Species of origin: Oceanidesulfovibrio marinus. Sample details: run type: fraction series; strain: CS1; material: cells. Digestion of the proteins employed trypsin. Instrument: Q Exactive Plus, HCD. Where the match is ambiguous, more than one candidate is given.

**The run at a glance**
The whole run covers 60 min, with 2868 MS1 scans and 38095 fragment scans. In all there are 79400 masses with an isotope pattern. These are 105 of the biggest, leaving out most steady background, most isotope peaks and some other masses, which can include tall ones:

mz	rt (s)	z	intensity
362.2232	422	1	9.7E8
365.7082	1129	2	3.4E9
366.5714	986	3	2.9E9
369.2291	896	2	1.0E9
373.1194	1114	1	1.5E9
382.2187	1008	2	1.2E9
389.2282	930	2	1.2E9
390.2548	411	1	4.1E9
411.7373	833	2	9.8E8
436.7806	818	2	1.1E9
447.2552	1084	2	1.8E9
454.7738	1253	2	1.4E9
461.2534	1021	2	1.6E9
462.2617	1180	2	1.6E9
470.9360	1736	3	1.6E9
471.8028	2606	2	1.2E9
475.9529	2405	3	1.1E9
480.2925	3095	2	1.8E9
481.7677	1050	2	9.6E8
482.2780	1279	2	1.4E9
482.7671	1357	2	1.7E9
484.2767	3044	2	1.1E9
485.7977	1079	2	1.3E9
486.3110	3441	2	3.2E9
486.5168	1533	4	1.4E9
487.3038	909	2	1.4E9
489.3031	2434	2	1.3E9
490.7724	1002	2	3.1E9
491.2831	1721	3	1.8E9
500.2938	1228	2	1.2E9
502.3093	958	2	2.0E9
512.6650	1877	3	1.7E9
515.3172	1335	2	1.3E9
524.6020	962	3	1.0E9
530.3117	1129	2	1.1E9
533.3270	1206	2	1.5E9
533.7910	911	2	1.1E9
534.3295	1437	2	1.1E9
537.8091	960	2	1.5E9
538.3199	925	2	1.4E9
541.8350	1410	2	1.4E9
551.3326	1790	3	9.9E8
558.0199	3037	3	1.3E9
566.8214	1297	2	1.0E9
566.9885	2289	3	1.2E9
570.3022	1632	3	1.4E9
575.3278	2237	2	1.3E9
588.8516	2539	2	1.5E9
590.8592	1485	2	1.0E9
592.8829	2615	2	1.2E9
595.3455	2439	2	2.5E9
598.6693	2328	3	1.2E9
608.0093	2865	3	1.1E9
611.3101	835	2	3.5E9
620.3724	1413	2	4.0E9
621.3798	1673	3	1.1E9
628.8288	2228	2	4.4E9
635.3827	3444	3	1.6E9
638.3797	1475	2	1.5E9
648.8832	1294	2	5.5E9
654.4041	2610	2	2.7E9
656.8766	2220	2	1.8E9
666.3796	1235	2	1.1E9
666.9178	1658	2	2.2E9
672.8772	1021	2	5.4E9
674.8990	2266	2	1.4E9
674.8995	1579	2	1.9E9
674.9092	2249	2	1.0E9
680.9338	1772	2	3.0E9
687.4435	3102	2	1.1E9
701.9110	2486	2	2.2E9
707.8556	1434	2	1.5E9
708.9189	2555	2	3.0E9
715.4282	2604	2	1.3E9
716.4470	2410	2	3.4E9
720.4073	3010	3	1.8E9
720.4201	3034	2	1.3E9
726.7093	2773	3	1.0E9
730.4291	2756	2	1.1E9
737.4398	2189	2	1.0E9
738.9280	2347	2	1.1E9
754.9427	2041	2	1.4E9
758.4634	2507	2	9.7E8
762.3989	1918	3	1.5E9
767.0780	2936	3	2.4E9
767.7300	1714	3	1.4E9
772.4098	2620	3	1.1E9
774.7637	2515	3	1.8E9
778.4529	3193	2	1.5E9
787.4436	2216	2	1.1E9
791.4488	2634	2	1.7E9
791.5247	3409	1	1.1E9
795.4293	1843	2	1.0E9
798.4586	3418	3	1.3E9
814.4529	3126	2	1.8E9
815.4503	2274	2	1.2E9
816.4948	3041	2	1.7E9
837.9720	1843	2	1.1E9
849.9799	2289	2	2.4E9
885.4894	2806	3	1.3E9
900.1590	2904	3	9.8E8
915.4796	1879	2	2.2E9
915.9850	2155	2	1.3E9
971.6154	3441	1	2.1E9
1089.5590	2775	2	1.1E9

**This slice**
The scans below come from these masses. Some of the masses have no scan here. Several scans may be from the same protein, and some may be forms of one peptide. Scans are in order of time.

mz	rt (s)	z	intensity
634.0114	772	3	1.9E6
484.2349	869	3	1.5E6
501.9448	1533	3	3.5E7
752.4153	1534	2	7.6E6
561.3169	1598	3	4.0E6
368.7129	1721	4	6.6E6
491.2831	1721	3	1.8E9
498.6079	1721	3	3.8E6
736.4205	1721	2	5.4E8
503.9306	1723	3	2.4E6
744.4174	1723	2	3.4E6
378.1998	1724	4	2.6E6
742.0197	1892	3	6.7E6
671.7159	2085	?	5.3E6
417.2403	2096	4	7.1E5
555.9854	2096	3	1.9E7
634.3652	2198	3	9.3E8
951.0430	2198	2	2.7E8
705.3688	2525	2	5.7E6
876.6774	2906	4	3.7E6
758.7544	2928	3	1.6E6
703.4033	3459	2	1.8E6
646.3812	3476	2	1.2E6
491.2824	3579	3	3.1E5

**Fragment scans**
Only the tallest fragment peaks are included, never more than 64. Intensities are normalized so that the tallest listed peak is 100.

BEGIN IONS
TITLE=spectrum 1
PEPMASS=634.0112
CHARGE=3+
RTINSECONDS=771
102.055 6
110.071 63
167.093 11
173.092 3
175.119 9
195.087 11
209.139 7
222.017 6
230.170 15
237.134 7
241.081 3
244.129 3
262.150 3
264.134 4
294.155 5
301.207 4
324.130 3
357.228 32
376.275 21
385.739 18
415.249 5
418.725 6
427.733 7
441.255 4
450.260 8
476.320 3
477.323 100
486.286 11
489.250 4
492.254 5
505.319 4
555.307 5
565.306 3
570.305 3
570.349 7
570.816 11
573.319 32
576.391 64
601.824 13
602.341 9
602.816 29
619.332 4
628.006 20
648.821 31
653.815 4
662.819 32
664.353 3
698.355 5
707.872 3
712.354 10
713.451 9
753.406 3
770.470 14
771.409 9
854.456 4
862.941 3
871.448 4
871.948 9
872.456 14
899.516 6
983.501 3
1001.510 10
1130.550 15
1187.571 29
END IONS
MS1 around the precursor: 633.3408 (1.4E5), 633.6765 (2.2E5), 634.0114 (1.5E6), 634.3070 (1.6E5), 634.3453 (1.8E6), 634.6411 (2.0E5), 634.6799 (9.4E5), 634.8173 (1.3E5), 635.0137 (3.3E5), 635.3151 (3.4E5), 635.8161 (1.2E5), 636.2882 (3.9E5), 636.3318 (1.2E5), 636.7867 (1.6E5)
Peaks accounted for: 376.275 = y1; 477.323 = y2; 576.391 = y3; 713.451 = y4; 357.228 = y4²⁺; 770.470 = y5; 385.739 = y5²⁺; 899.516 = y6; 450.260 = y6²⁺; 565.306 = y8²⁺; 664.353 = y10²⁺; 707.872 = y11²⁺; 415.249 = b2; 486.286 = b3; 573.319 = b4; 1001.510 = b8; 1130.550 = b9; 1187.571 = b10; 662.819 = b11²⁺; 712.354 = b12²⁺; 441.255 = y6-H2O²⁺; 555.307 = b4-H2O; 753.406 = b6-H2O; 854.456 = b7-H2O; 983.501 = b8-H2O; 653.815 = b11-H2O²⁺; 628.006 = p-H2O³⁺; 167.093 = GH-CO internal; 195.087 = GH internal; 209.139 = HV-CO internal; 237.134 = HV internal; 294.155 = GHV internal; 324.130 = EGH internal; 102.055 = E immonium; 110.071 = H immonium; 230.170 = cleaved tag
Best match: (+229.16)-GQASPTTEEGHVTK(+229.16) [high, 99%]
Source protein: 2-oxoacid:ferredoxin oxidoreductase subunit beta (E8L03_02000, A0ABX6NB01)

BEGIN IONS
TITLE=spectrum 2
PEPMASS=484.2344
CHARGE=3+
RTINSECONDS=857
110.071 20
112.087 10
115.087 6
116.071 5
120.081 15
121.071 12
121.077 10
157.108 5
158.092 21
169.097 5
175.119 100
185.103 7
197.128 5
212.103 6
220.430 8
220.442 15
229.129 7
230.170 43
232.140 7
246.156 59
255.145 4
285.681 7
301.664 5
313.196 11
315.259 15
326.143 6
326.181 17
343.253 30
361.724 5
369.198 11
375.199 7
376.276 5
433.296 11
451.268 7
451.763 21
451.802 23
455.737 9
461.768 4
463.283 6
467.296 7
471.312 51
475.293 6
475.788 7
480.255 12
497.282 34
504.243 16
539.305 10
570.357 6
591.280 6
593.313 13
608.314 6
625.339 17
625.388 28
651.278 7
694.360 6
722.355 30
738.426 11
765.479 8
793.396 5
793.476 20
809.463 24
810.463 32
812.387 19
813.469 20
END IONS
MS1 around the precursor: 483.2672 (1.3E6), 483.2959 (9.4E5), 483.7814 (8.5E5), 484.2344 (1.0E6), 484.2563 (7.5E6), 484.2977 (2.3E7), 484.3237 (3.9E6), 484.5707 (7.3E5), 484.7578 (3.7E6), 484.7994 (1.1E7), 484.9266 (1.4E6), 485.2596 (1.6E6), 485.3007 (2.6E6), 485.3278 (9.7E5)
Peaks accounted for: 175.119 = y1; 232.140 = y2; 369.198 = y3; 185.103 = y3²⁺; 539.305 = y5; 504.243 = b2; 651.278 = b3; 157.108 = y1-H2O; 158.092 = y1-NH3; 110.071 = H immonium; 112.087 = R-NH3 immonium; 120.081 = F immonium; 230.170 = cleaved tag
Best match: (+229.16)-C(+57.02)NM(+15.99)FNGLHGR [high, 99%]
Source protein: 2-oxoacid:ferredoxin oxidoreductase subunit beta (E8L03_02000, A0ABX6NB01)

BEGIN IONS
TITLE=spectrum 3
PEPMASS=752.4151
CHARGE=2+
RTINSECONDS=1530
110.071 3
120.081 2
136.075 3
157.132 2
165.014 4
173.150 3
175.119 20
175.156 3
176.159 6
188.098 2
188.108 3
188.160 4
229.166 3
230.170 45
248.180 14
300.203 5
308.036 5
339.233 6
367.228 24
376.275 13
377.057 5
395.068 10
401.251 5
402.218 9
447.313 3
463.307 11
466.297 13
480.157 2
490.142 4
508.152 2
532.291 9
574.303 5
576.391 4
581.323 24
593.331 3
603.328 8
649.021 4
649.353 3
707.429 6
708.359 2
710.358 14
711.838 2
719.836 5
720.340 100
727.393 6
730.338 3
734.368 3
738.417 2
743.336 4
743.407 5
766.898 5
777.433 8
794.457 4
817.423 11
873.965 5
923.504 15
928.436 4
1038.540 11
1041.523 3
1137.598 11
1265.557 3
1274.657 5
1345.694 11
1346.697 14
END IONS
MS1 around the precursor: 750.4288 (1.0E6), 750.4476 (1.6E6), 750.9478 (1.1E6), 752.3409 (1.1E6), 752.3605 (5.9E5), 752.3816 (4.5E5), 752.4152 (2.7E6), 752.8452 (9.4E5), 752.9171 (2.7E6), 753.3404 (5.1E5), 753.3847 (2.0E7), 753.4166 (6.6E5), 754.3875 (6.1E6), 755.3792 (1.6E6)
Peaks accounted for: 376.275 = y1; 463.307 = y2; 576.391 = y3; 794.457 = y4; 923.504 = y5; 1137.598 = y7; 367.228 = b1; 466.297 = b2; 581.323 = b3; 928.436 = b5; 1041.523 = b6; 777.433 = y4-NH3; 339.233 = a1; 743.407 = p-H2O²⁺; 110.071 = H immonium; 230.170 = cleaved tag
Best match: (+229.16)-HVDEW(+31.99)ISK(+229.16) [fairly high, 90%]
Source protein: Glycine betaine/L-proline ABC transporter substrate-binding protein ProX (proX, A0A6P1ZF96)

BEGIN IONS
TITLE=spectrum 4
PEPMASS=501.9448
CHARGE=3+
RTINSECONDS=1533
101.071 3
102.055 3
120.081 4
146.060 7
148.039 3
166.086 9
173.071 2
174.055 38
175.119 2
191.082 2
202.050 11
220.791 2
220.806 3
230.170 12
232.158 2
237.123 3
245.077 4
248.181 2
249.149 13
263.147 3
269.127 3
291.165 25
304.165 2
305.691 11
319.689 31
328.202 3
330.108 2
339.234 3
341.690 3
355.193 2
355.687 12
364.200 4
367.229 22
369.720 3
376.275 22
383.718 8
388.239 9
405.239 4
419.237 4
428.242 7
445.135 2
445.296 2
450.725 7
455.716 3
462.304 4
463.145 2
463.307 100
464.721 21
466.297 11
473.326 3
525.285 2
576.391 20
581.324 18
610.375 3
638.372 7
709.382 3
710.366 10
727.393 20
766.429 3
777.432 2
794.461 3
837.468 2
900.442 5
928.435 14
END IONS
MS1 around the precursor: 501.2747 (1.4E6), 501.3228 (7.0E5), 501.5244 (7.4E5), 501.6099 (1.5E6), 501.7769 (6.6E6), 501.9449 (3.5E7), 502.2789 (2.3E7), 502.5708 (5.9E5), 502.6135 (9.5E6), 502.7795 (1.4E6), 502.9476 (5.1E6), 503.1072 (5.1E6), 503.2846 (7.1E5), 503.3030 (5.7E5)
The same neutral mass as scan 3, in a different charge state and at about the same time. Recurring here: scan 3's b1, b2, b3, b5, y1, y2, y3 and y4.
Peaks accounted for: 376.275 = y1; 463.307 = y2; 232.158 = y2²⁺; 576.391 = y3; 794.461 = y4; 367.229 = b1; 466.297 = b2; 581.324 = b3; 291.165 = b3²⁺; 710.366 = b4; 355.687 = b4²⁺; 928.435 = b5; 464.721 = b5²⁺; 445.296 = y2-H2O; 777.432 = y4-NH3; 455.716 = b5-H2O²⁺; 339.234 = a1; 900.442 = a5; 245.077 = DE internal; 445.135 = DEW(+31.99)-H2O internal; 463.145 = DEW(+31.99) internal; 102.055 = E immonium; 230.170 = cleaved tag
Best match: (+229.16)-HVDEW(+31.99)ISK(+229.16) [fairly high, 90%]
Source protein: Glycine betaine/L-proline ABC transporter substrate-binding protein ProX (proX, A0A6P1ZF96)

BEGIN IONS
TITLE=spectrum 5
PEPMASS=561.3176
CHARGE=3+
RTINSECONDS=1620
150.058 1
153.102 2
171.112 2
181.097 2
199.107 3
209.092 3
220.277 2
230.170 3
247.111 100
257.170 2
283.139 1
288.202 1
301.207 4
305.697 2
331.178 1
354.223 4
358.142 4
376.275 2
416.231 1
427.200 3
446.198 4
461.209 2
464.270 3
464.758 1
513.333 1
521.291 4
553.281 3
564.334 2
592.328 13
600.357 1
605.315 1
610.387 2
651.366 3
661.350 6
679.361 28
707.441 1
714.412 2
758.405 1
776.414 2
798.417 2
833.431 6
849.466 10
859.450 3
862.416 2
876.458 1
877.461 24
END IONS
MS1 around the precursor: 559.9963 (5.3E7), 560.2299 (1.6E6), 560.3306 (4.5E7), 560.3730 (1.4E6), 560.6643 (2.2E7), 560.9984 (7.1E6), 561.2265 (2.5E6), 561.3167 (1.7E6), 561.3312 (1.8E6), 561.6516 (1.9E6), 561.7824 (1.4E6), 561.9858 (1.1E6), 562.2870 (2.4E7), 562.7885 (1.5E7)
Peaks accounted for: 376.275 = y1; 513.333 = y2; 257.170 = y2²⁺; 610.387 = y3; 305.697 = y3²⁺; 707.441 = y4; 354.223 = y4²⁺; 301.207 = b1; 600.357 = b4; 862.416 = b6; 798.417 = b6-CH4SO; 230.170 = cleaved tag
Best match: (+229.16)-ALADM(+15.99)DLPPHK(+229.16) [fairly high, 90%]
Source protein: 2-oxoacid:ferredoxin oxidoreductase subunit beta (E8L03_02000, A0ABX6NB01)

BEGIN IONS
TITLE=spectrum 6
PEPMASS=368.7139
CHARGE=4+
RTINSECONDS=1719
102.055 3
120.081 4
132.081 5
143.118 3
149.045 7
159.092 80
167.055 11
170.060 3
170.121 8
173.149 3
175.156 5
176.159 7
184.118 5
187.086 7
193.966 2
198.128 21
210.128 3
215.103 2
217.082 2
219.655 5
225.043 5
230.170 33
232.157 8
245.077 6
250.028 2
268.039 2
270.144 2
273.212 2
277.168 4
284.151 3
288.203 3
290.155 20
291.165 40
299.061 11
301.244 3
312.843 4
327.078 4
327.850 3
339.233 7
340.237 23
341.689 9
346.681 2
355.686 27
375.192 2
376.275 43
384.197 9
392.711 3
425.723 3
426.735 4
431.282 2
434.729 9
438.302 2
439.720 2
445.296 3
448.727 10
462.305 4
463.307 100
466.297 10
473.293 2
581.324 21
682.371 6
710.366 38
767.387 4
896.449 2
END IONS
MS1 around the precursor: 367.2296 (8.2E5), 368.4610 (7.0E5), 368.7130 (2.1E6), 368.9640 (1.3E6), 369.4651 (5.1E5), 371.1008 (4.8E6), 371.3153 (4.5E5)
Against scan 4, the neutral mass is about 31.99 Da lighter. The peaks in common include scan 4's b2, b3, b3²⁺, b4, b4²⁺, y1, y2 and y2²⁺. Moved by the same mass, divided by the ion's charge: scan 4's b5 to 896.449, b5²⁺ to 448.727.
Peaks accounted for: 376.275 = y1; 463.307 = y2; 232.157 = y2²⁺; 184.118 = b1²⁺; 466.297 = b2; 581.324 = b3; 291.165 = b3²⁺; 710.366 = b4; 355.686 = b4²⁺; 896.449 = b5; 448.727 = b5²⁺; 445.296 = y2-H2O; 346.681 = b4-H2O²⁺; 439.720 = b5-H2O²⁺; 339.233 = a1; 438.302 = a2; 682.371 = a4; 215.103 = VD internal; 217.082 = DE-CO internal; 245.077 = DE internal; 102.055 = E immonium; 159.092 = W immonium; 230.170 = cleaved tag
Best match: (+229.16)-HVDEWISK(+229.16) [high, 99%]
Source protein: Glycine betaine/L-proline ABC transporter substrate-binding protein ProX (proX, A0A6P1ZF96)

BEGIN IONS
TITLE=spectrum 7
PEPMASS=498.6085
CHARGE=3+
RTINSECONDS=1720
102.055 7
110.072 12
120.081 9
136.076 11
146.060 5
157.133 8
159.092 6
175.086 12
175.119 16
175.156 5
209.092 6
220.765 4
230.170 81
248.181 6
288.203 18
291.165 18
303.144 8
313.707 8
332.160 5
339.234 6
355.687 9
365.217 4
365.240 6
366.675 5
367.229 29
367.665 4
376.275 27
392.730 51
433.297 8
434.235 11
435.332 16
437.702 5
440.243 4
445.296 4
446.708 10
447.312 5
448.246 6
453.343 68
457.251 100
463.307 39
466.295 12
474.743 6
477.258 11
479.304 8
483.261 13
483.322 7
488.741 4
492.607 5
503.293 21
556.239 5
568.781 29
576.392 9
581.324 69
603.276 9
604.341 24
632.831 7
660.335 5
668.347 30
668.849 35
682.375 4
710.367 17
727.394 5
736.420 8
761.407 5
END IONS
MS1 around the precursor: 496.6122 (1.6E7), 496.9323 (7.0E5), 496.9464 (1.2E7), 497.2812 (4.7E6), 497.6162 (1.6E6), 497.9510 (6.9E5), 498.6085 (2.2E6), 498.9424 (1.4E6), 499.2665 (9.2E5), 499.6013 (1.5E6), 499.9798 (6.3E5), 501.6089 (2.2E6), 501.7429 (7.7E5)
Peaks accounted for: none
Best match: no confident match

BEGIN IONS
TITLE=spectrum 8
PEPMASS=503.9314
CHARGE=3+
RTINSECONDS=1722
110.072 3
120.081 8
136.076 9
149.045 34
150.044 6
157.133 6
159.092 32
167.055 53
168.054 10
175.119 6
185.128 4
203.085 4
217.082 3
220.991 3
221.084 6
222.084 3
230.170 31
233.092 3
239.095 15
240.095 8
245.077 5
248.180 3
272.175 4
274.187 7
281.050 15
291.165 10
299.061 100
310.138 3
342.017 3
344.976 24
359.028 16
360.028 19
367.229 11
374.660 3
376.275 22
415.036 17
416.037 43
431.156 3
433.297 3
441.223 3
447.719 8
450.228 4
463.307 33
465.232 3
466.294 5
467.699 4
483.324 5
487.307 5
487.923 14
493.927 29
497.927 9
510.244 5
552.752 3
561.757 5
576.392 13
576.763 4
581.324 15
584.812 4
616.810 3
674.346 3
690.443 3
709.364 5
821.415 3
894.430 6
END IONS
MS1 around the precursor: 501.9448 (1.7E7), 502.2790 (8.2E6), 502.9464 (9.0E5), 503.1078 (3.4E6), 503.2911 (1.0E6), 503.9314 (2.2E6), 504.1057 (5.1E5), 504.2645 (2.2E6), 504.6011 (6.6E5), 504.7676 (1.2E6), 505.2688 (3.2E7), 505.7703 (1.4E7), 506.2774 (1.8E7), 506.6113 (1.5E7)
Against scan 6, this peptide measures about 37.95 Da heavier. The peaks in common include that scan's b2, b3, b3²⁺, y1 and y2. Moved by the same mass, divided by the ion's charge: scan 6's b4²⁺ to 374.660, b5²⁺ to 467.699.
Peaks accounted for: 376.275 = y1; 463.307 = y2; 576.392 = y3; 465.232 = y5²⁺; 367.229 = b1; 466.294 = b2; 581.324 = b3; 291.165 = b3²⁺; 374.660 = b4²⁺; 467.699 = b5²⁺; 497.927 = p-H2O³⁺; 110.072 = H immonium; 159.092 = W immonium; 230.170 = cleaved tag
Best match: (+229.16)-HVDEWISK(+229.16) and a calcium ion in place of two protons (+37.947 Da), position not fixed by the fragments [fairly high, 90%]
Source protein: Glycine betaine/L-proline ABC transporter substrate-binding protein ProX (proX, A0A6P1ZF96)

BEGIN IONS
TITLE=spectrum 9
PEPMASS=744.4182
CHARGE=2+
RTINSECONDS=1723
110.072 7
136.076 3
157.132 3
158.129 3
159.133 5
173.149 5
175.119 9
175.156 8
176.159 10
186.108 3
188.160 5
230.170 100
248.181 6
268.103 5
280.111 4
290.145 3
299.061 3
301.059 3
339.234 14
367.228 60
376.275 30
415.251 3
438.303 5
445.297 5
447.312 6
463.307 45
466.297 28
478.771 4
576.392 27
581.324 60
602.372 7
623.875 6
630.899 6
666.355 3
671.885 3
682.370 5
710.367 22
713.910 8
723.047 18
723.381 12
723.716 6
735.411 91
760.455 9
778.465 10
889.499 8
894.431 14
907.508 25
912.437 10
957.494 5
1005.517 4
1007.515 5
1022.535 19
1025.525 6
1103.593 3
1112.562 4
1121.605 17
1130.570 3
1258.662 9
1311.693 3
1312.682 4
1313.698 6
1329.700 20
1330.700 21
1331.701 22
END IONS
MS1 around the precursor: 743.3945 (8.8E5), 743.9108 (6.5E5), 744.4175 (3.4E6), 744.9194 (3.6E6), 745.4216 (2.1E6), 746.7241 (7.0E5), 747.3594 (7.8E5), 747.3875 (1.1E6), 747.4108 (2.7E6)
Against scan 6, this peptide measures about 16.00 Da heavier. The peaks in common include scan 6's b2, b3, b4, y1 and y2. Moved by the same mass: scan 6's b5 to 912.437.
Peaks accounted for: 376.275 = y1; 463.307 = y2; 576.392 = y3; 778.465 = y4; 907.508 = y5; 1022.535 = y6; 1121.605 = y7; 367.228 = b1; 466.297 = b2; 581.324 = b3; 710.367 = b4; 912.437 = b5; 1025.525 = b6; 1112.562 = b7; 445.297 = y2-H2O; 760.455 = y4-H2O; 889.499 = y5-H2O; 1005.517 = y6-NH3; 1103.593 = y7-H2O; 894.431 = b5-H2O; 1007.515 = b6-H2O; 339.234 = a1; 438.303 = a2; 682.370 = a4; 735.411 = p-H2O²⁺; 110.072 = H immonium; 230.170 = cleaved tag
Best match: (+229.16)-HVDEW(+15.99)ISK(+229.16) [fairly high, 90%]
Source protein: Glycine betaine/L-proline ABC transporter substrate-binding protein ProX (proX, A0A6P1ZF96)

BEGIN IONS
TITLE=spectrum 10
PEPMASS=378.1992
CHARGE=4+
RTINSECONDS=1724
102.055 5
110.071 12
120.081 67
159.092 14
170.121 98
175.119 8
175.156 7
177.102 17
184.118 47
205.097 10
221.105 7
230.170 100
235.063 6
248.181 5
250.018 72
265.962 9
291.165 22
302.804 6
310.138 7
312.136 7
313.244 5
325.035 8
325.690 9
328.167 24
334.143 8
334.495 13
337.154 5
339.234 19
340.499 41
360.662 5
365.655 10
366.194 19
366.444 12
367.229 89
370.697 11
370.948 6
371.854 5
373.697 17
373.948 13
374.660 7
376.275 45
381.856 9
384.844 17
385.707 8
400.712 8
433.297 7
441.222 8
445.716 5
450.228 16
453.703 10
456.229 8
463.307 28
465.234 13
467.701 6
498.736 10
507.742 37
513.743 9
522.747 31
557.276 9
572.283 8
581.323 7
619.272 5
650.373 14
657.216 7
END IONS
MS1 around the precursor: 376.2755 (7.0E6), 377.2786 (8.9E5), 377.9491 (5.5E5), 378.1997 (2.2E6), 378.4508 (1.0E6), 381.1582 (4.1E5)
Same neutral mass as scan 8, in a different charge state and at about the same time. Recurring here: that scan's b1, b3, b3²⁺, b4²⁺, b5²⁺, y1, y2 and y5²⁺.
Peaks accounted for: 376.275 = y1; 463.307 = y2; 465.234 = y5²⁺; 522.747 = y6²⁺; 572.283 = y7²⁺; 367.229 = b1; 184.118 = b1²⁺; 581.323 = b3; 291.165 = b3²⁺; 374.660 = b4²⁺; 467.701 = b5²⁺; 456.229 = y5-H2O²⁺; 513.743 = y6-H2O²⁺; 365.655 = b4-H2O²⁺; 339.234 = a1; 373.697 = p-H2O⁴⁺; 110.071 = H immonium; 159.092 = W immonium; 230.170 = cleaved tag; 373.948 = p-H2O⁴⁺ M+1
Best match: (+229.16)-HVDEWISK(+229.16) plus a calcium ion in place of two protons (+37.947 Da), site not determined [fairly high, 90%]
Source protein: Glycine betaine/L-proline ABC transporter substrate-binding protein ProX (proX, A0A6P1ZF96)

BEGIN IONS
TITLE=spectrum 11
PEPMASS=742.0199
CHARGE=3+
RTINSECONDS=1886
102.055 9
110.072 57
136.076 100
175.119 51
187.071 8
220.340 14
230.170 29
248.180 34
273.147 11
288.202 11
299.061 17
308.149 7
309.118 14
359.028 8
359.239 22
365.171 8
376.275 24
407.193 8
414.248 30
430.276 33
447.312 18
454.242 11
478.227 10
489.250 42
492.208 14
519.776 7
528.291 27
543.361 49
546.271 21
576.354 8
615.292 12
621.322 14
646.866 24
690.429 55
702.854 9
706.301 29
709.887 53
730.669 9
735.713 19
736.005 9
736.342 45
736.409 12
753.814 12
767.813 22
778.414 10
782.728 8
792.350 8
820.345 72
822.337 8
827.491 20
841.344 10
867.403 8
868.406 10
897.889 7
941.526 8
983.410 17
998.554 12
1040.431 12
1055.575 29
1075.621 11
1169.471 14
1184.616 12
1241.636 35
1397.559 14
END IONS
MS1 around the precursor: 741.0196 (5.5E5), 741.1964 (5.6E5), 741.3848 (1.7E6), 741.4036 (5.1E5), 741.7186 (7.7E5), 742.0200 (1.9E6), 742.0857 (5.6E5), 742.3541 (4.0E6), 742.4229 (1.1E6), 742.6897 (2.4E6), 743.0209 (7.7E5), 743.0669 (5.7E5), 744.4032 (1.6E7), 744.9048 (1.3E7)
Peaks accounted for: 175.119 = y1; 288.202 = y2; 359.239 = y3; 430.276 = y4; 543.361 = y5; 690.429 = y6; 827.491 = y7; 414.248 = y7²⁺; 941.526 = y8; 998.554 = y9; 1055.575 = y10; 528.291 = y10²⁺; 1184.616 = y11; 1241.636 = y12; 621.322 = y12²⁺; 702.854 = y13²⁺; 868.406 = y16²⁺; 489.250 = b3; 546.271 = b4; 706.301 = b5; 820.345 = b6; 983.410 = b7; 1040.431 = b8; 1169.471 = b9; 1397.559 = b12; 767.813 = b13²⁺; 841.344 = b14²⁺; 897.889 = b15²⁺; 519.776 = y10-NH3²⁺; 792.350 = a6; 736.342 = p-NH3³⁺; 187.071 = GE internal; 102.055 = E immonium; 110.072 = H immonium; 136.076 = Y immonium; 230.170 = cleaved tag
Best match: (+229.16)-SGDGC(+57.02)NYGEGGNHFLAALR [high, 99%]
Source protein: 2-oxoacid:ferredoxin oxidoreductase subunit beta (E8L03_02000, A0ABX6NB01)

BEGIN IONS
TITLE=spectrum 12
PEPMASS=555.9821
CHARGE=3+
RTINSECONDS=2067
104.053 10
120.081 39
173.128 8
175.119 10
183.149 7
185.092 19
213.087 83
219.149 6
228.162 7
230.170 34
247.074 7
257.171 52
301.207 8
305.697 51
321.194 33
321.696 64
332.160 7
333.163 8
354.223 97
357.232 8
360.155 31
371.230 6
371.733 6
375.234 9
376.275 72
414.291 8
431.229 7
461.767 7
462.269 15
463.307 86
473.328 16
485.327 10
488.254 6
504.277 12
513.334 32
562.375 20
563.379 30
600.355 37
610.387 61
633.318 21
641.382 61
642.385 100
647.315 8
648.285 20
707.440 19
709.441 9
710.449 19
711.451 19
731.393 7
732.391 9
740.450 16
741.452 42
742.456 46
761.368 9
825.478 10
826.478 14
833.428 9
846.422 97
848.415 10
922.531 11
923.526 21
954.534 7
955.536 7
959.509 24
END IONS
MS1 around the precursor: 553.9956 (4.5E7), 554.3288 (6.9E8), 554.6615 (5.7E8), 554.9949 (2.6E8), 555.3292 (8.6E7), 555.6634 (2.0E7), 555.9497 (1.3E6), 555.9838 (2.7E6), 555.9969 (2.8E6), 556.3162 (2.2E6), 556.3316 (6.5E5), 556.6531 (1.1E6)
Compared with scan 5, the neutral mass is about 16.01 Da lighter. Shared peaks include scan 5's b4, y1, y2, y2²⁺, y3, y3²⁺, y4 and y4²⁺. Moved by the same mass: scan 5's b6 to 846.422.
Peaks accounted for: 376.275 = y1; 513.334 = y2; 257.171 = y2²⁺; 610.387 = y3; 305.697 = y3²⁺; 707.440 = y4; 354.223 = y4²⁺; 301.207 = b1; 414.291 = b2; 485.327 = b3; 600.355 = b4; 731.393 = b5; 846.422 = b6; 959.509 = b7; 104.053 = M immonium; 230.170 = cleaved tag
Best match: (+229.16)-ALADMDLPPHK(+229.16) [fairly high, 90%]
Source protein: 2-oxoacid:ferredoxin oxidoreductase subunit beta (E8L03_02000, A0ABX6NB01)

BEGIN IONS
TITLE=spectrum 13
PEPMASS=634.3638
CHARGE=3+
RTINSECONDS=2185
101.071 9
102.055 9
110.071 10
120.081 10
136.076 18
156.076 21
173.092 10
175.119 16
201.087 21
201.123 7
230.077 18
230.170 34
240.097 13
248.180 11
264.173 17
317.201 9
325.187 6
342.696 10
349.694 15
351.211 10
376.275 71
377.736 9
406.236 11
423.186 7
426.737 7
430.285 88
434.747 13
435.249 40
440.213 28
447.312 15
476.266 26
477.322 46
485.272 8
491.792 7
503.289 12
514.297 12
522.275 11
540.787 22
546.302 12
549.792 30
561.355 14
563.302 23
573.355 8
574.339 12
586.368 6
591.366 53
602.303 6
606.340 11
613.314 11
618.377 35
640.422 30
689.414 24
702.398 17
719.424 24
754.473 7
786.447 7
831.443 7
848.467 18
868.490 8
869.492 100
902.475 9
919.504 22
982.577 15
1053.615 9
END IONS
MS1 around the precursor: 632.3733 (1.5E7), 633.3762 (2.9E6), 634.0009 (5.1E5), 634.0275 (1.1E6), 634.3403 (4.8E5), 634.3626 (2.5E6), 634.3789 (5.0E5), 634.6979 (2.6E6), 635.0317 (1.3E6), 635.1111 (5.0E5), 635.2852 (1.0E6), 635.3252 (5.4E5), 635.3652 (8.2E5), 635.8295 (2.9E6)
Peaks accounted for: 376.275 = y1; 477.322 = y2; 591.366 = y3; 719.424 = y4; 848.467 = y5; 919.504 = y6; 317.201 = b1; 430.285 = b2; 640.422 = b4; 869.492 = b6; 982.577 = b7; 1053.615 = b8; 573.355 = y3-H2O; 574.339 = y3-NH3; 702.398 = y4-NH3; 351.211 = y4-H2O²⁺; 831.443 = y5-NH3; 902.475 = y6-NH3; 173.092 = AE-CO internal; 201.087 = AE internal; 230.077 = ND internal; 325.187 = PLN internal; 440.213 = PLND internal; 101.071 = Q immonium; 102.055 = E immonium; 230.170 = cleaved tag
Best match: (+229.16)-SIPLNDIAEQNTK(+229.16) [high, 99%]
Source protein: Glycine betaine/L-proline ABC transporter substrate-binding protein ProX (proX, A0A6P1ZF96)

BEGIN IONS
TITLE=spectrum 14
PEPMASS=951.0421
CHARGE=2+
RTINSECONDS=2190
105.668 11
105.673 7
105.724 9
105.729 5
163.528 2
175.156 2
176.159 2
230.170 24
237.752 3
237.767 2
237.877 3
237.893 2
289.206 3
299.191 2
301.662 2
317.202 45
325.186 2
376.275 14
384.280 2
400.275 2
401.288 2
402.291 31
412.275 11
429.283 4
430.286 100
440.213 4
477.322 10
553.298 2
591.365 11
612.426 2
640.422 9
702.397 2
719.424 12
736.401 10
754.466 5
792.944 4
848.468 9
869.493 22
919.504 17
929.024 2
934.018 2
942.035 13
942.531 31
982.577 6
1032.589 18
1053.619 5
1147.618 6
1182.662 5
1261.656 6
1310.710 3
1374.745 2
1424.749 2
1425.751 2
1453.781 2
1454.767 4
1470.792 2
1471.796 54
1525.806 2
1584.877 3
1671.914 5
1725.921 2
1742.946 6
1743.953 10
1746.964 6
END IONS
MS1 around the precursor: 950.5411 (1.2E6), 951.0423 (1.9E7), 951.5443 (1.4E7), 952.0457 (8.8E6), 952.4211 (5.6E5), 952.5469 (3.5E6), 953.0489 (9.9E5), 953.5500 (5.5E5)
Same neutral mass as scan 13, in a different charge state and at about the same time. Recurring here: scan 13's b7, b8, y1, y2, y3, y4, y5 and y6.
Peaks accounted for: 376.275 = y1; 477.322 = y2; 591.365 = y3; 719.424 = y4; 848.468 = y5; 919.504 = y6; 1032.589 = y7; 1147.618 = y8; 1261.656 = y9; 1374.745 = y10; 1471.796 = y11; 736.401 = y11²⁺; 1584.877 = y12; 792.944 = y12²⁺; 317.202 = b1; 430.286 = b2; 640.422 = b4; 754.466 = b5; 869.493 = b6; 982.577 = b7; 1053.619 = b8; 1182.662 = b9; 1310.710 = b10; 1424.749 = b11; 1525.806 = b12; 702.397 = y4-NH3; 1453.781 = y11-H2O; 1454.767 = y11-NH3; 412.275 = b2-H2O; 289.206 = a1; 402.291 = a2; 612.426 = a4; 942.035 = p-H2O²⁺; 942.531 = p-NH3²⁺; 325.186 = PLN internal; 440.213 = PLND internal; 553.298 = PLNDI internal; 230.170 = cleaved tag; 1425.751 = b11 M+1
Best match: (+229.16)-SIPLNDIAEQNTK(+229.16) [high, 99%]
Source protein: Glycine betaine/L-proline ABC transporter substrate-binding protein ProX (proX, A0A6P1ZF96)

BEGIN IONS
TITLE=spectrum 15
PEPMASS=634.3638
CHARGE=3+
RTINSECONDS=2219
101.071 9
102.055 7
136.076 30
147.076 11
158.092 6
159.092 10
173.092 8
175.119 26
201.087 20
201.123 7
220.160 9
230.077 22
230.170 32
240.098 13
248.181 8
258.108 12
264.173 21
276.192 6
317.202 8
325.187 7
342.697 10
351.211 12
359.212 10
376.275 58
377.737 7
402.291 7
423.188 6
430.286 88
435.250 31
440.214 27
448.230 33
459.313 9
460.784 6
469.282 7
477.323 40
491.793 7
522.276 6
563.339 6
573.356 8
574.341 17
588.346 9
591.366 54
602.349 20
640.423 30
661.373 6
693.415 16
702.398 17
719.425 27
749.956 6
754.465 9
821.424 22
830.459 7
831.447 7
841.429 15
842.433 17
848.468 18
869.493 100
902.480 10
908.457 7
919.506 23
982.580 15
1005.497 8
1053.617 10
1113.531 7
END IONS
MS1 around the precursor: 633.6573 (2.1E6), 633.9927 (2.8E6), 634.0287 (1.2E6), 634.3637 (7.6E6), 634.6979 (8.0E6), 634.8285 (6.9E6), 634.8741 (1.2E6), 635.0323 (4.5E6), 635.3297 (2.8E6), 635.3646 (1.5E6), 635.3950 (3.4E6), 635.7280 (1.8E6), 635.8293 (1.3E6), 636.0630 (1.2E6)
The same precursor as scan 13. Shared peaks include scan 13's b7, b8, y1, y2, y3, y4, y5 and y6.
Peaks accounted for: 376.275 = y1; 477.323 = y2; 591.366 = y3; 719.425 = y4; 848.468 = y5; 919.506 = y6; 317.202 = b1; 430.286 = b2; 640.423 = b4; 754.465 = b5; 869.493 = b6; 982.580 = b7; 1053.617 = b8; 459.313 = y2-H2O; 573.356 = y3-H2O; 574.341 = y3-NH3; 702.398 = y4-NH3; 351.211 = y4-H2O²⁺; 830.459 = y5-H2O; 831.447 = y5-NH3; 902.480 = y6-NH3; 402.291 = a2; 173.092 = AE-CO internal; 201.087 = AE internal; 230.077 = ND internal; 240.098 = EQ-H2O internal; 258.108 = EQ internal; 325.187 = PLN internal; 440.214 = PLND internal; 101.071 = Q immonium; 102.055 = E immonium; 230.170 = cleaved tag
Best match: (+229.16)-SIPLNDIAEQNTK(+229.16) [high, 99%]
Source protein: Glycine betaine/L-proline ABC transporter substrate-binding protein ProX (proX, A0A6P1ZF96)

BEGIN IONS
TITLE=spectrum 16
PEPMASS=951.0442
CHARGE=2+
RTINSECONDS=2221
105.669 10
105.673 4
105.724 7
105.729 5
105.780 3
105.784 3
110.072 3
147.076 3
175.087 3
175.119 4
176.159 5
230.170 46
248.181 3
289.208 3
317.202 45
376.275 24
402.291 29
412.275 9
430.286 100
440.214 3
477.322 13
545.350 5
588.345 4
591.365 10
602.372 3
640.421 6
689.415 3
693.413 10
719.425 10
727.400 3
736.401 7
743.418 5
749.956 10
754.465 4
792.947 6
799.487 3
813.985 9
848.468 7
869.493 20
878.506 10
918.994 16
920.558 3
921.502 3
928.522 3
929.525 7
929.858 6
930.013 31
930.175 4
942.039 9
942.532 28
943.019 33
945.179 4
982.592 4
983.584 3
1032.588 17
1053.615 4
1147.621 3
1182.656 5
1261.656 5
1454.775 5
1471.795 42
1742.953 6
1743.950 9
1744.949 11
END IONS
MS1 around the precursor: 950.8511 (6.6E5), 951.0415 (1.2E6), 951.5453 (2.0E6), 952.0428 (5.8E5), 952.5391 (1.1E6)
The same precursor as scan 14. The peaks in common include that scan's y4, y5, y7, y8, y9, y11, y11²⁺ and y12²⁺.
Peaks accounted for: 376.275 = y1; 477.322 = y2; 591.365 = y3; 719.425 = y4; 848.468 = y5; 1032.588 = y7; 1147.621 = y8; 1261.656 = y9; 1471.795 = y11; 736.401 = y11²⁺; 792.947 = y12²⁺; 317.202 = b1; 430.286 = b2; 640.421 = b4; 754.465 = b5; 869.493 = b6; 1053.615 = b8; 1182.656 = b9; 1454.775 = y11-NH3; 727.400 = y11-H2O²⁺; 412.275 = b2-H2O; 289.208 = a1; 402.291 = a2; 942.039 = p-H2O²⁺; 942.532 = p-NH3²⁺; 440.214 = PLND internal; 230.170 = cleaved tag
Best match: (+229.16)-SIPLNDIAEQNTK(+229.16) [high, 99%]
Source protein: Glycine betaine/L-proline ABC transporter substrate-binding protein ProX (proX, A0A6P1ZF96)

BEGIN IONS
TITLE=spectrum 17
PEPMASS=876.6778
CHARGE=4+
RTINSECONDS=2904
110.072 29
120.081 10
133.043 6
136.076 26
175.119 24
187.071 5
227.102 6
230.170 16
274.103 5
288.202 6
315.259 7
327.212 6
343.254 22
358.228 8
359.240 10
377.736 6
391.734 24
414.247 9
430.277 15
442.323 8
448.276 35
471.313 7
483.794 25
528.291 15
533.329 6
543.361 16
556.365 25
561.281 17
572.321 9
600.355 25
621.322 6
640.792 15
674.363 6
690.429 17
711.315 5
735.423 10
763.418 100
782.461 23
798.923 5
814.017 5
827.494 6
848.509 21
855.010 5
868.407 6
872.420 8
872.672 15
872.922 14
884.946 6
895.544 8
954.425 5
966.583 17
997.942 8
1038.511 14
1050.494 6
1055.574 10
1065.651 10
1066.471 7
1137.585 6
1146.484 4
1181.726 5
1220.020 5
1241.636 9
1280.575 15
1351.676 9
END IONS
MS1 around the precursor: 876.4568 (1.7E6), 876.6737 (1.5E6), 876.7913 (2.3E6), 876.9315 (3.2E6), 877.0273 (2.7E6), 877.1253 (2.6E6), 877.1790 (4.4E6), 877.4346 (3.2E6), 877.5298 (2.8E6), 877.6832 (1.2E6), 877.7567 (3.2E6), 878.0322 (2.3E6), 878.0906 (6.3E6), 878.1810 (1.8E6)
Relative to scan 11, the neutral mass is about 1279.64 Da heavier. Shared peaks include scan 11's y6, y7, y7²⁺, y10, y10²⁺, y12, y12²⁺ and y16²⁺.
Peaks accounted for: 175.119 = y1; 288.202 = y2; 359.240 = y3; 430.277 = y4; 543.361 = y5; 690.429 = y6; 827.494 = y7; 414.247 = y7²⁺; 1055.574 = y10; 528.291 = y10²⁺; 1241.636 = y12; 621.322 = y12²⁺; 868.407 = y16²⁺; 954.425 = y18²⁺; 997.942 = y19²⁺; 1066.471 = y20²⁺; 711.315 = y20³⁺; 1146.484 = y21²⁺; 1220.020 = y22²⁺; 343.254 = b1; 442.323 = b2; 556.365 = b3; 782.461 = b5; 895.544 = b6; 966.583 = b7; 1065.651 = b8; 798.923 = b12²⁺; 884.946 = b14²⁺; 1050.494 = b17²⁺; 315.259 = a1; 872.420 = p-NH3⁴⁺; 187.071 = GE internal; 227.102 = PE internal; 110.072 = H immonium; 120.081 = F immonium; 133.043 = C(cam) immonium; 136.076 = Y immonium; 230.170 = cleaved tag; 872.672 = p-NH3⁴⁺ M+1; 872.922 = p-NH3⁴⁺ M+2
Best match: (+229.16)-LVNPELAVFC(+57.02)HSGDGC(+57.02)NYGEGGNHFLAALR [high, 99%]
Source protein: 2-oxoacid:ferredoxin oxidoreductase subunit beta (E8L03_02000, A0ABX6NB01)

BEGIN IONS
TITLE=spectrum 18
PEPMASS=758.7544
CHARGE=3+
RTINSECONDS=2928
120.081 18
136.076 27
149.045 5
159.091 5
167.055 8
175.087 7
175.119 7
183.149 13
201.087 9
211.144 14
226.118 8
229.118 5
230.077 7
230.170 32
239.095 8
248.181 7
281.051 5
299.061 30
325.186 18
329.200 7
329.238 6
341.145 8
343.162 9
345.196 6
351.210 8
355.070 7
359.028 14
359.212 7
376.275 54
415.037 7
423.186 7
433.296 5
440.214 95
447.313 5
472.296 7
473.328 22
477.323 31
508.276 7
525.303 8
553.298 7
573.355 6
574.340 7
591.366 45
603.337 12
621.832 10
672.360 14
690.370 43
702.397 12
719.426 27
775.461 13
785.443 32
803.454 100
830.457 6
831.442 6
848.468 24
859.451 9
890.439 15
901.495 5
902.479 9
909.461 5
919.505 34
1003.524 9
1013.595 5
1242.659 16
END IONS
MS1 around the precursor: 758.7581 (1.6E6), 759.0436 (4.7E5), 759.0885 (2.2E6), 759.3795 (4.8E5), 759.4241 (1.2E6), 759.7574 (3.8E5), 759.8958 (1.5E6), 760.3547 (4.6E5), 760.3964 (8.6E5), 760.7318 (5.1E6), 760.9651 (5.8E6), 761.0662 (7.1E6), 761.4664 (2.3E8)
Against scan 16, this peptide measures about 373.17 Da heavier. Recurring here: scan 16's y1, y2, y3, y4 and y5. Moved by the same mass: that scan's b1 to 690.370 (b4 here), b2 to 803.454 (b5 here), b4 to 1013.595 (b7 here), b6 to 1242.659 (b9 here).
Peaks accounted for: 376.275 = y1; 477.323 = y2; 591.366 = y3; 719.426 = y4; 848.468 = y5; 919.505 = y6; 359.212 = b1; 472.296 = b2; 603.337 = b3; 690.370 = b4; 803.454 = b5; 1013.595 = b7; 1242.659 = b9; 573.355 = y3-H2O; 574.340 = y3-NH3; 702.397 = y4-NH3; 351.210 = y4-H2O²⁺; 830.457 = y5-H2O; 831.442 = y5-NH3; 901.495 = y6-H2O; 902.479 = y6-NH3; 672.360 = b4-H2O; 785.443 = b5-H2O; 775.461 = a5; 183.149 = IP-CO internal; 201.087 = AE internal; 211.144 = IP internal; 229.118 = DI internal; 230.077 = ND internal; 325.186 = PLN internal; 343.162 = LND internal; 440.214 = PLND internal; 553.298 = PLNDI internal; 230.170 = cleaved tag
Best match: (+229.16)-EIMSIPLNDIAEQNTK(+229.16) [high, 99%]
Source protein: Glycine betaine/L-proline ABC transporter substrate-binding protein ProX (proX, A0A6P1ZF96)

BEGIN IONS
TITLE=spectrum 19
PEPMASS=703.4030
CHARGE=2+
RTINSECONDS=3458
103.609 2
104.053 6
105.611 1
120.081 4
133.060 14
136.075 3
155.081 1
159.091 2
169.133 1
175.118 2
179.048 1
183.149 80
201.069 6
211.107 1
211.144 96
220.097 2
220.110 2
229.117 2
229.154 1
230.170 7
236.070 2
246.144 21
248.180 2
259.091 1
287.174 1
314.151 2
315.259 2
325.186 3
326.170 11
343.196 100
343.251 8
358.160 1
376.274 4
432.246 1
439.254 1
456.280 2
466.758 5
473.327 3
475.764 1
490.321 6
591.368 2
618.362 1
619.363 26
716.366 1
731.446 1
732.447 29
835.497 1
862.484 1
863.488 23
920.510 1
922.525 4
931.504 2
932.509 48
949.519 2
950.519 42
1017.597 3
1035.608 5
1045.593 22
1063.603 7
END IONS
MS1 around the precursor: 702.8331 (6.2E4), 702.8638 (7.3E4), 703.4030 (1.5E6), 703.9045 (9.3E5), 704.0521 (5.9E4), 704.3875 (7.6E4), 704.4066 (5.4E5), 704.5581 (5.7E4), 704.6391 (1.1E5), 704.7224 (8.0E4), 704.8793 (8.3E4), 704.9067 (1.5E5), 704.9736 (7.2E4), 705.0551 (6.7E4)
Peaks accounted for: 133.060 = y1; 246.144 = y2; 343.196 = y3; 456.280 = y4; 343.251 = b1; 490.321 = b2; 619.363 = b3; 732.447 = b4; 863.488 = b5; 950.519 = b6; 1063.603 = b7; 229.117 = y2-NH3; 325.186 = y3-H2O; 326.170 = y3-NH3; 439.254 = y4-NH3; 932.509 = b6-H2O; 1045.593 = b7-H2O; 315.259 = a1; 591.368 = a3; 835.497 = a5; 922.525 = a6; 1035.608 = a7; 183.149 = IP-CO internal; 211.144 = IP internal; 104.053 = M immonium; 120.081 = F immonium; 230.170 = cleaved tag
Best match: (+229.16)-LFEIMSIPLN [high, 99%]
Source protein: Glycine betaine/L-proline ABC transporter substrate-binding protein ProX (proX, A0A6P1ZF96)

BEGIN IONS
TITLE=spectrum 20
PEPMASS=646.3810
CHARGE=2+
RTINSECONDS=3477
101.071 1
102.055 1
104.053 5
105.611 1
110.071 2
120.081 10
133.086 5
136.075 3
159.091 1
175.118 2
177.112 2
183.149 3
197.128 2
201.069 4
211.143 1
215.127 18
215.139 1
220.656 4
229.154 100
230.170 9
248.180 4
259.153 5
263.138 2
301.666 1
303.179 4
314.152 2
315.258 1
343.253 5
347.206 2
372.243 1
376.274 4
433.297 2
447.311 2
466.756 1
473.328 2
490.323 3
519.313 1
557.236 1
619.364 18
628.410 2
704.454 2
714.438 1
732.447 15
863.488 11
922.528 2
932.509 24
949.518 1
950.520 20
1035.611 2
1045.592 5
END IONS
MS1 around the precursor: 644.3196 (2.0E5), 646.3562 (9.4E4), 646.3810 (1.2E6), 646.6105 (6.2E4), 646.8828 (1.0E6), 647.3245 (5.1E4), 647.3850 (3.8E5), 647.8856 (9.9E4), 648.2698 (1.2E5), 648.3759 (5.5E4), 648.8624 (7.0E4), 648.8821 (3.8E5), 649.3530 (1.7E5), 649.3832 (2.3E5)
Relative to scan 19, the neutral mass is about 114.04 Da lighter. Recurring here: scan 19's b1, b2, b3, b4, b5 and b6. Shifted by that mass: scan 19's y3 to 229.154 (y2 here).
Peaks accounted for: 229.154 = y2; 343.253 = b1; 490.323 = b2; 619.364 = b3; 732.447 = b4; 863.488 = b5; 950.520 = b6; 211.143 = y2-H2O; 714.438 = b4-H2O; 932.509 = b6-H2O; 1045.592 = b7-H2O; 315.258 = a1; 704.454 = a4; 922.528 = a6; 102.055 = E immonium; 104.053 = M immonium; 120.081 = F immonium; 230.170 = cleaved tag
Best match: (+229.16)-LFEIMSIPL [high, 99%]
Source protein: Glycine betaine/L-proline ABC transporter substrate-binding protein ProX (proX, A0A6P1ZF96)

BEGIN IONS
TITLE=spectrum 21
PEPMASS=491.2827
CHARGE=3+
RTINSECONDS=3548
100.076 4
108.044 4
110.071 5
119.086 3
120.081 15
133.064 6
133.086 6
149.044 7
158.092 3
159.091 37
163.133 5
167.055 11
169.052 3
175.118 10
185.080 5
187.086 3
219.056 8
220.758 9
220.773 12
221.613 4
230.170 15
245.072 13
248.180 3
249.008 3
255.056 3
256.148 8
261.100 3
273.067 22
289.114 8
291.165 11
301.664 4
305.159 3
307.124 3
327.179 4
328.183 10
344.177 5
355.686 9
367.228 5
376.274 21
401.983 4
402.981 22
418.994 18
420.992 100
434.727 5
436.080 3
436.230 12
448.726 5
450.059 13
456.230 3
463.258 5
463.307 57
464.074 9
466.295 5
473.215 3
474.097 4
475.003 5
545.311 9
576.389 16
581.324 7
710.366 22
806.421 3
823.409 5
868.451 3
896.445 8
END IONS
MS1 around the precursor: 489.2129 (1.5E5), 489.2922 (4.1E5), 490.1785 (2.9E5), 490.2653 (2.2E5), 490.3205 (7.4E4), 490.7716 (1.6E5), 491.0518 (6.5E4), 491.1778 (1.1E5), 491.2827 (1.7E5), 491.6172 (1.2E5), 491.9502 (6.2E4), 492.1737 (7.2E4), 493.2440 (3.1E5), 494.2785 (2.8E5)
Same neutral mass as scan 6, in a different charge state, but 30 min later. Recurring here: that scan's b3, b3²⁺, b4, b4²⁺, b5, b5²⁺, y1 and y2.
Peaks accounted for: 376.274 = y1; 463.307 = y2; 576.389 = y3; 367.228 = b1; 466.295 = b2; 581.324 = b3; 291.165 = b3²⁺; 710.366 = b4; 355.686 = b4²⁺; 896.445 = b5; 448.726 = b5²⁺; 868.451 = a5; 110.071 = H immonium; 159.091 = W immonium; 230.170 = cleaved tag
Best match: (+229.16)-HVDEWISK(+229.16) [high, 99%]
Source protein: Glycine betaine/L-proline ABC transporter substrate-binding protein ProX (proX, A0A6P1ZF96)

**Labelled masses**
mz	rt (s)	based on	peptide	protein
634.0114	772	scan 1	(+229.16)-GQASPTTEEGHVTK(+229.16)	2-oxoacid:ferredoxin oxidoreductase subunit beta (A0ABX6NB01)
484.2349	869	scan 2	(+229.16)-C(+57.02)NM(+15.99)FNGLHGR	2-oxoacid:ferredoxin oxidoreductase subunit beta (A0ABX6NB01)
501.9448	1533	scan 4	(+229.16)-HVDEW(+31.99)ISK(+229.16)	proX
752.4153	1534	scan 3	(+229.16)-HVDEW(+31.99)ISK(+229.16)	proX
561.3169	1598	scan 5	(+229.16)-ALADM(+15.99)DLPPHK(+229.16)	2-oxoacid:ferredoxin oxidoreductase subunit beta (A0ABX6NB01)
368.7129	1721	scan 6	(+229.16)-HVDEWISK(+229.16)	proX
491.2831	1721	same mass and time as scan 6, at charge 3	(+229.16)-HVDEWISK(+229.16)	proX
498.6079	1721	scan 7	unknown	-
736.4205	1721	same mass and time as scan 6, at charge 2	(+229.16)-HVDEWISK(+229.16)	proX
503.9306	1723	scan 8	(+229.16)-HVDEWISK(+229.16) with a calcium ion in place of two protons (+37.947 Da); the site is not settled	proX
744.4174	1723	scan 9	(+229.16)-HVDEW(+15.99)ISK(+229.16)	proX
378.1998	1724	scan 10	(+229.16)-HVDEWISK(+229.16) and a calcium ion in place of two protons (+37.947 Da), position not fixed by the fragments	proX
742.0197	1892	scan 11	(+229.16)-SGDGC(+57.02)NYGEGGNHFLAALR	2-oxoacid:ferredoxin oxidoreductase subunit beta (A0ABX6NB01)
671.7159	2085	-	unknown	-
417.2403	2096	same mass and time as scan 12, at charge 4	(+229.16)-ALADMDLPPHK(+229.16)	2-oxoacid:ferredoxin oxidoreductase subunit beta (A0ABX6NB01)
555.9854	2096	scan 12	(+229.16)-ALADMDLPPHK(+229.16)	2-oxoacid:ferredoxin oxidoreductase subunit beta (A0ABX6NB01)
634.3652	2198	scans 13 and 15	(+229.16)-SIPLNDIAEQNTK(+229.16)	proX
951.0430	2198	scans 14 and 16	(+229.16)-SIPLNDIAEQNTK(+229.16)	proX
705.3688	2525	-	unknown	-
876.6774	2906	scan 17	(+229.16)-LVNPELAVFC(+57.02)HSGDGC(+57.02)NYGEGGNHFLAALR	2-oxoacid:ferredoxin oxidoreductase subunit beta (A0ABX6NB01)
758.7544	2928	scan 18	(+229.16)-EIMSIPLNDIAEQNTK(+229.16)	proX
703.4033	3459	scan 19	(+229.16)-LFEIMSIPLN	proX
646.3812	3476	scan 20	(+229.16)-LFEIMSIPL	proX
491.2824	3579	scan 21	(+229.16)-HVDEWISK(+229.16)	proX

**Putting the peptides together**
- Scans 1, 2, 5, 11, 12 and 17: 5 peptides of 2-oxoacid:ferredoxin oxidoreductase subunit beta (E8L03_02000, A0ABX6NB01). These scans cover residues 30-40, 59-68, 78-107 and 127-140 of its 282 residues.
- Scans 3, 4, 6, 8, 9, 10, 13, 14, 15, 16, 18, 19, 20 and 21: 5 peptides of Glycine betaine/L-proline ABC transporter substrate-binding protein ProX (proX, A0A6P1ZF96). These scans cover residues 288-305 and 319-326 of its 343 residues.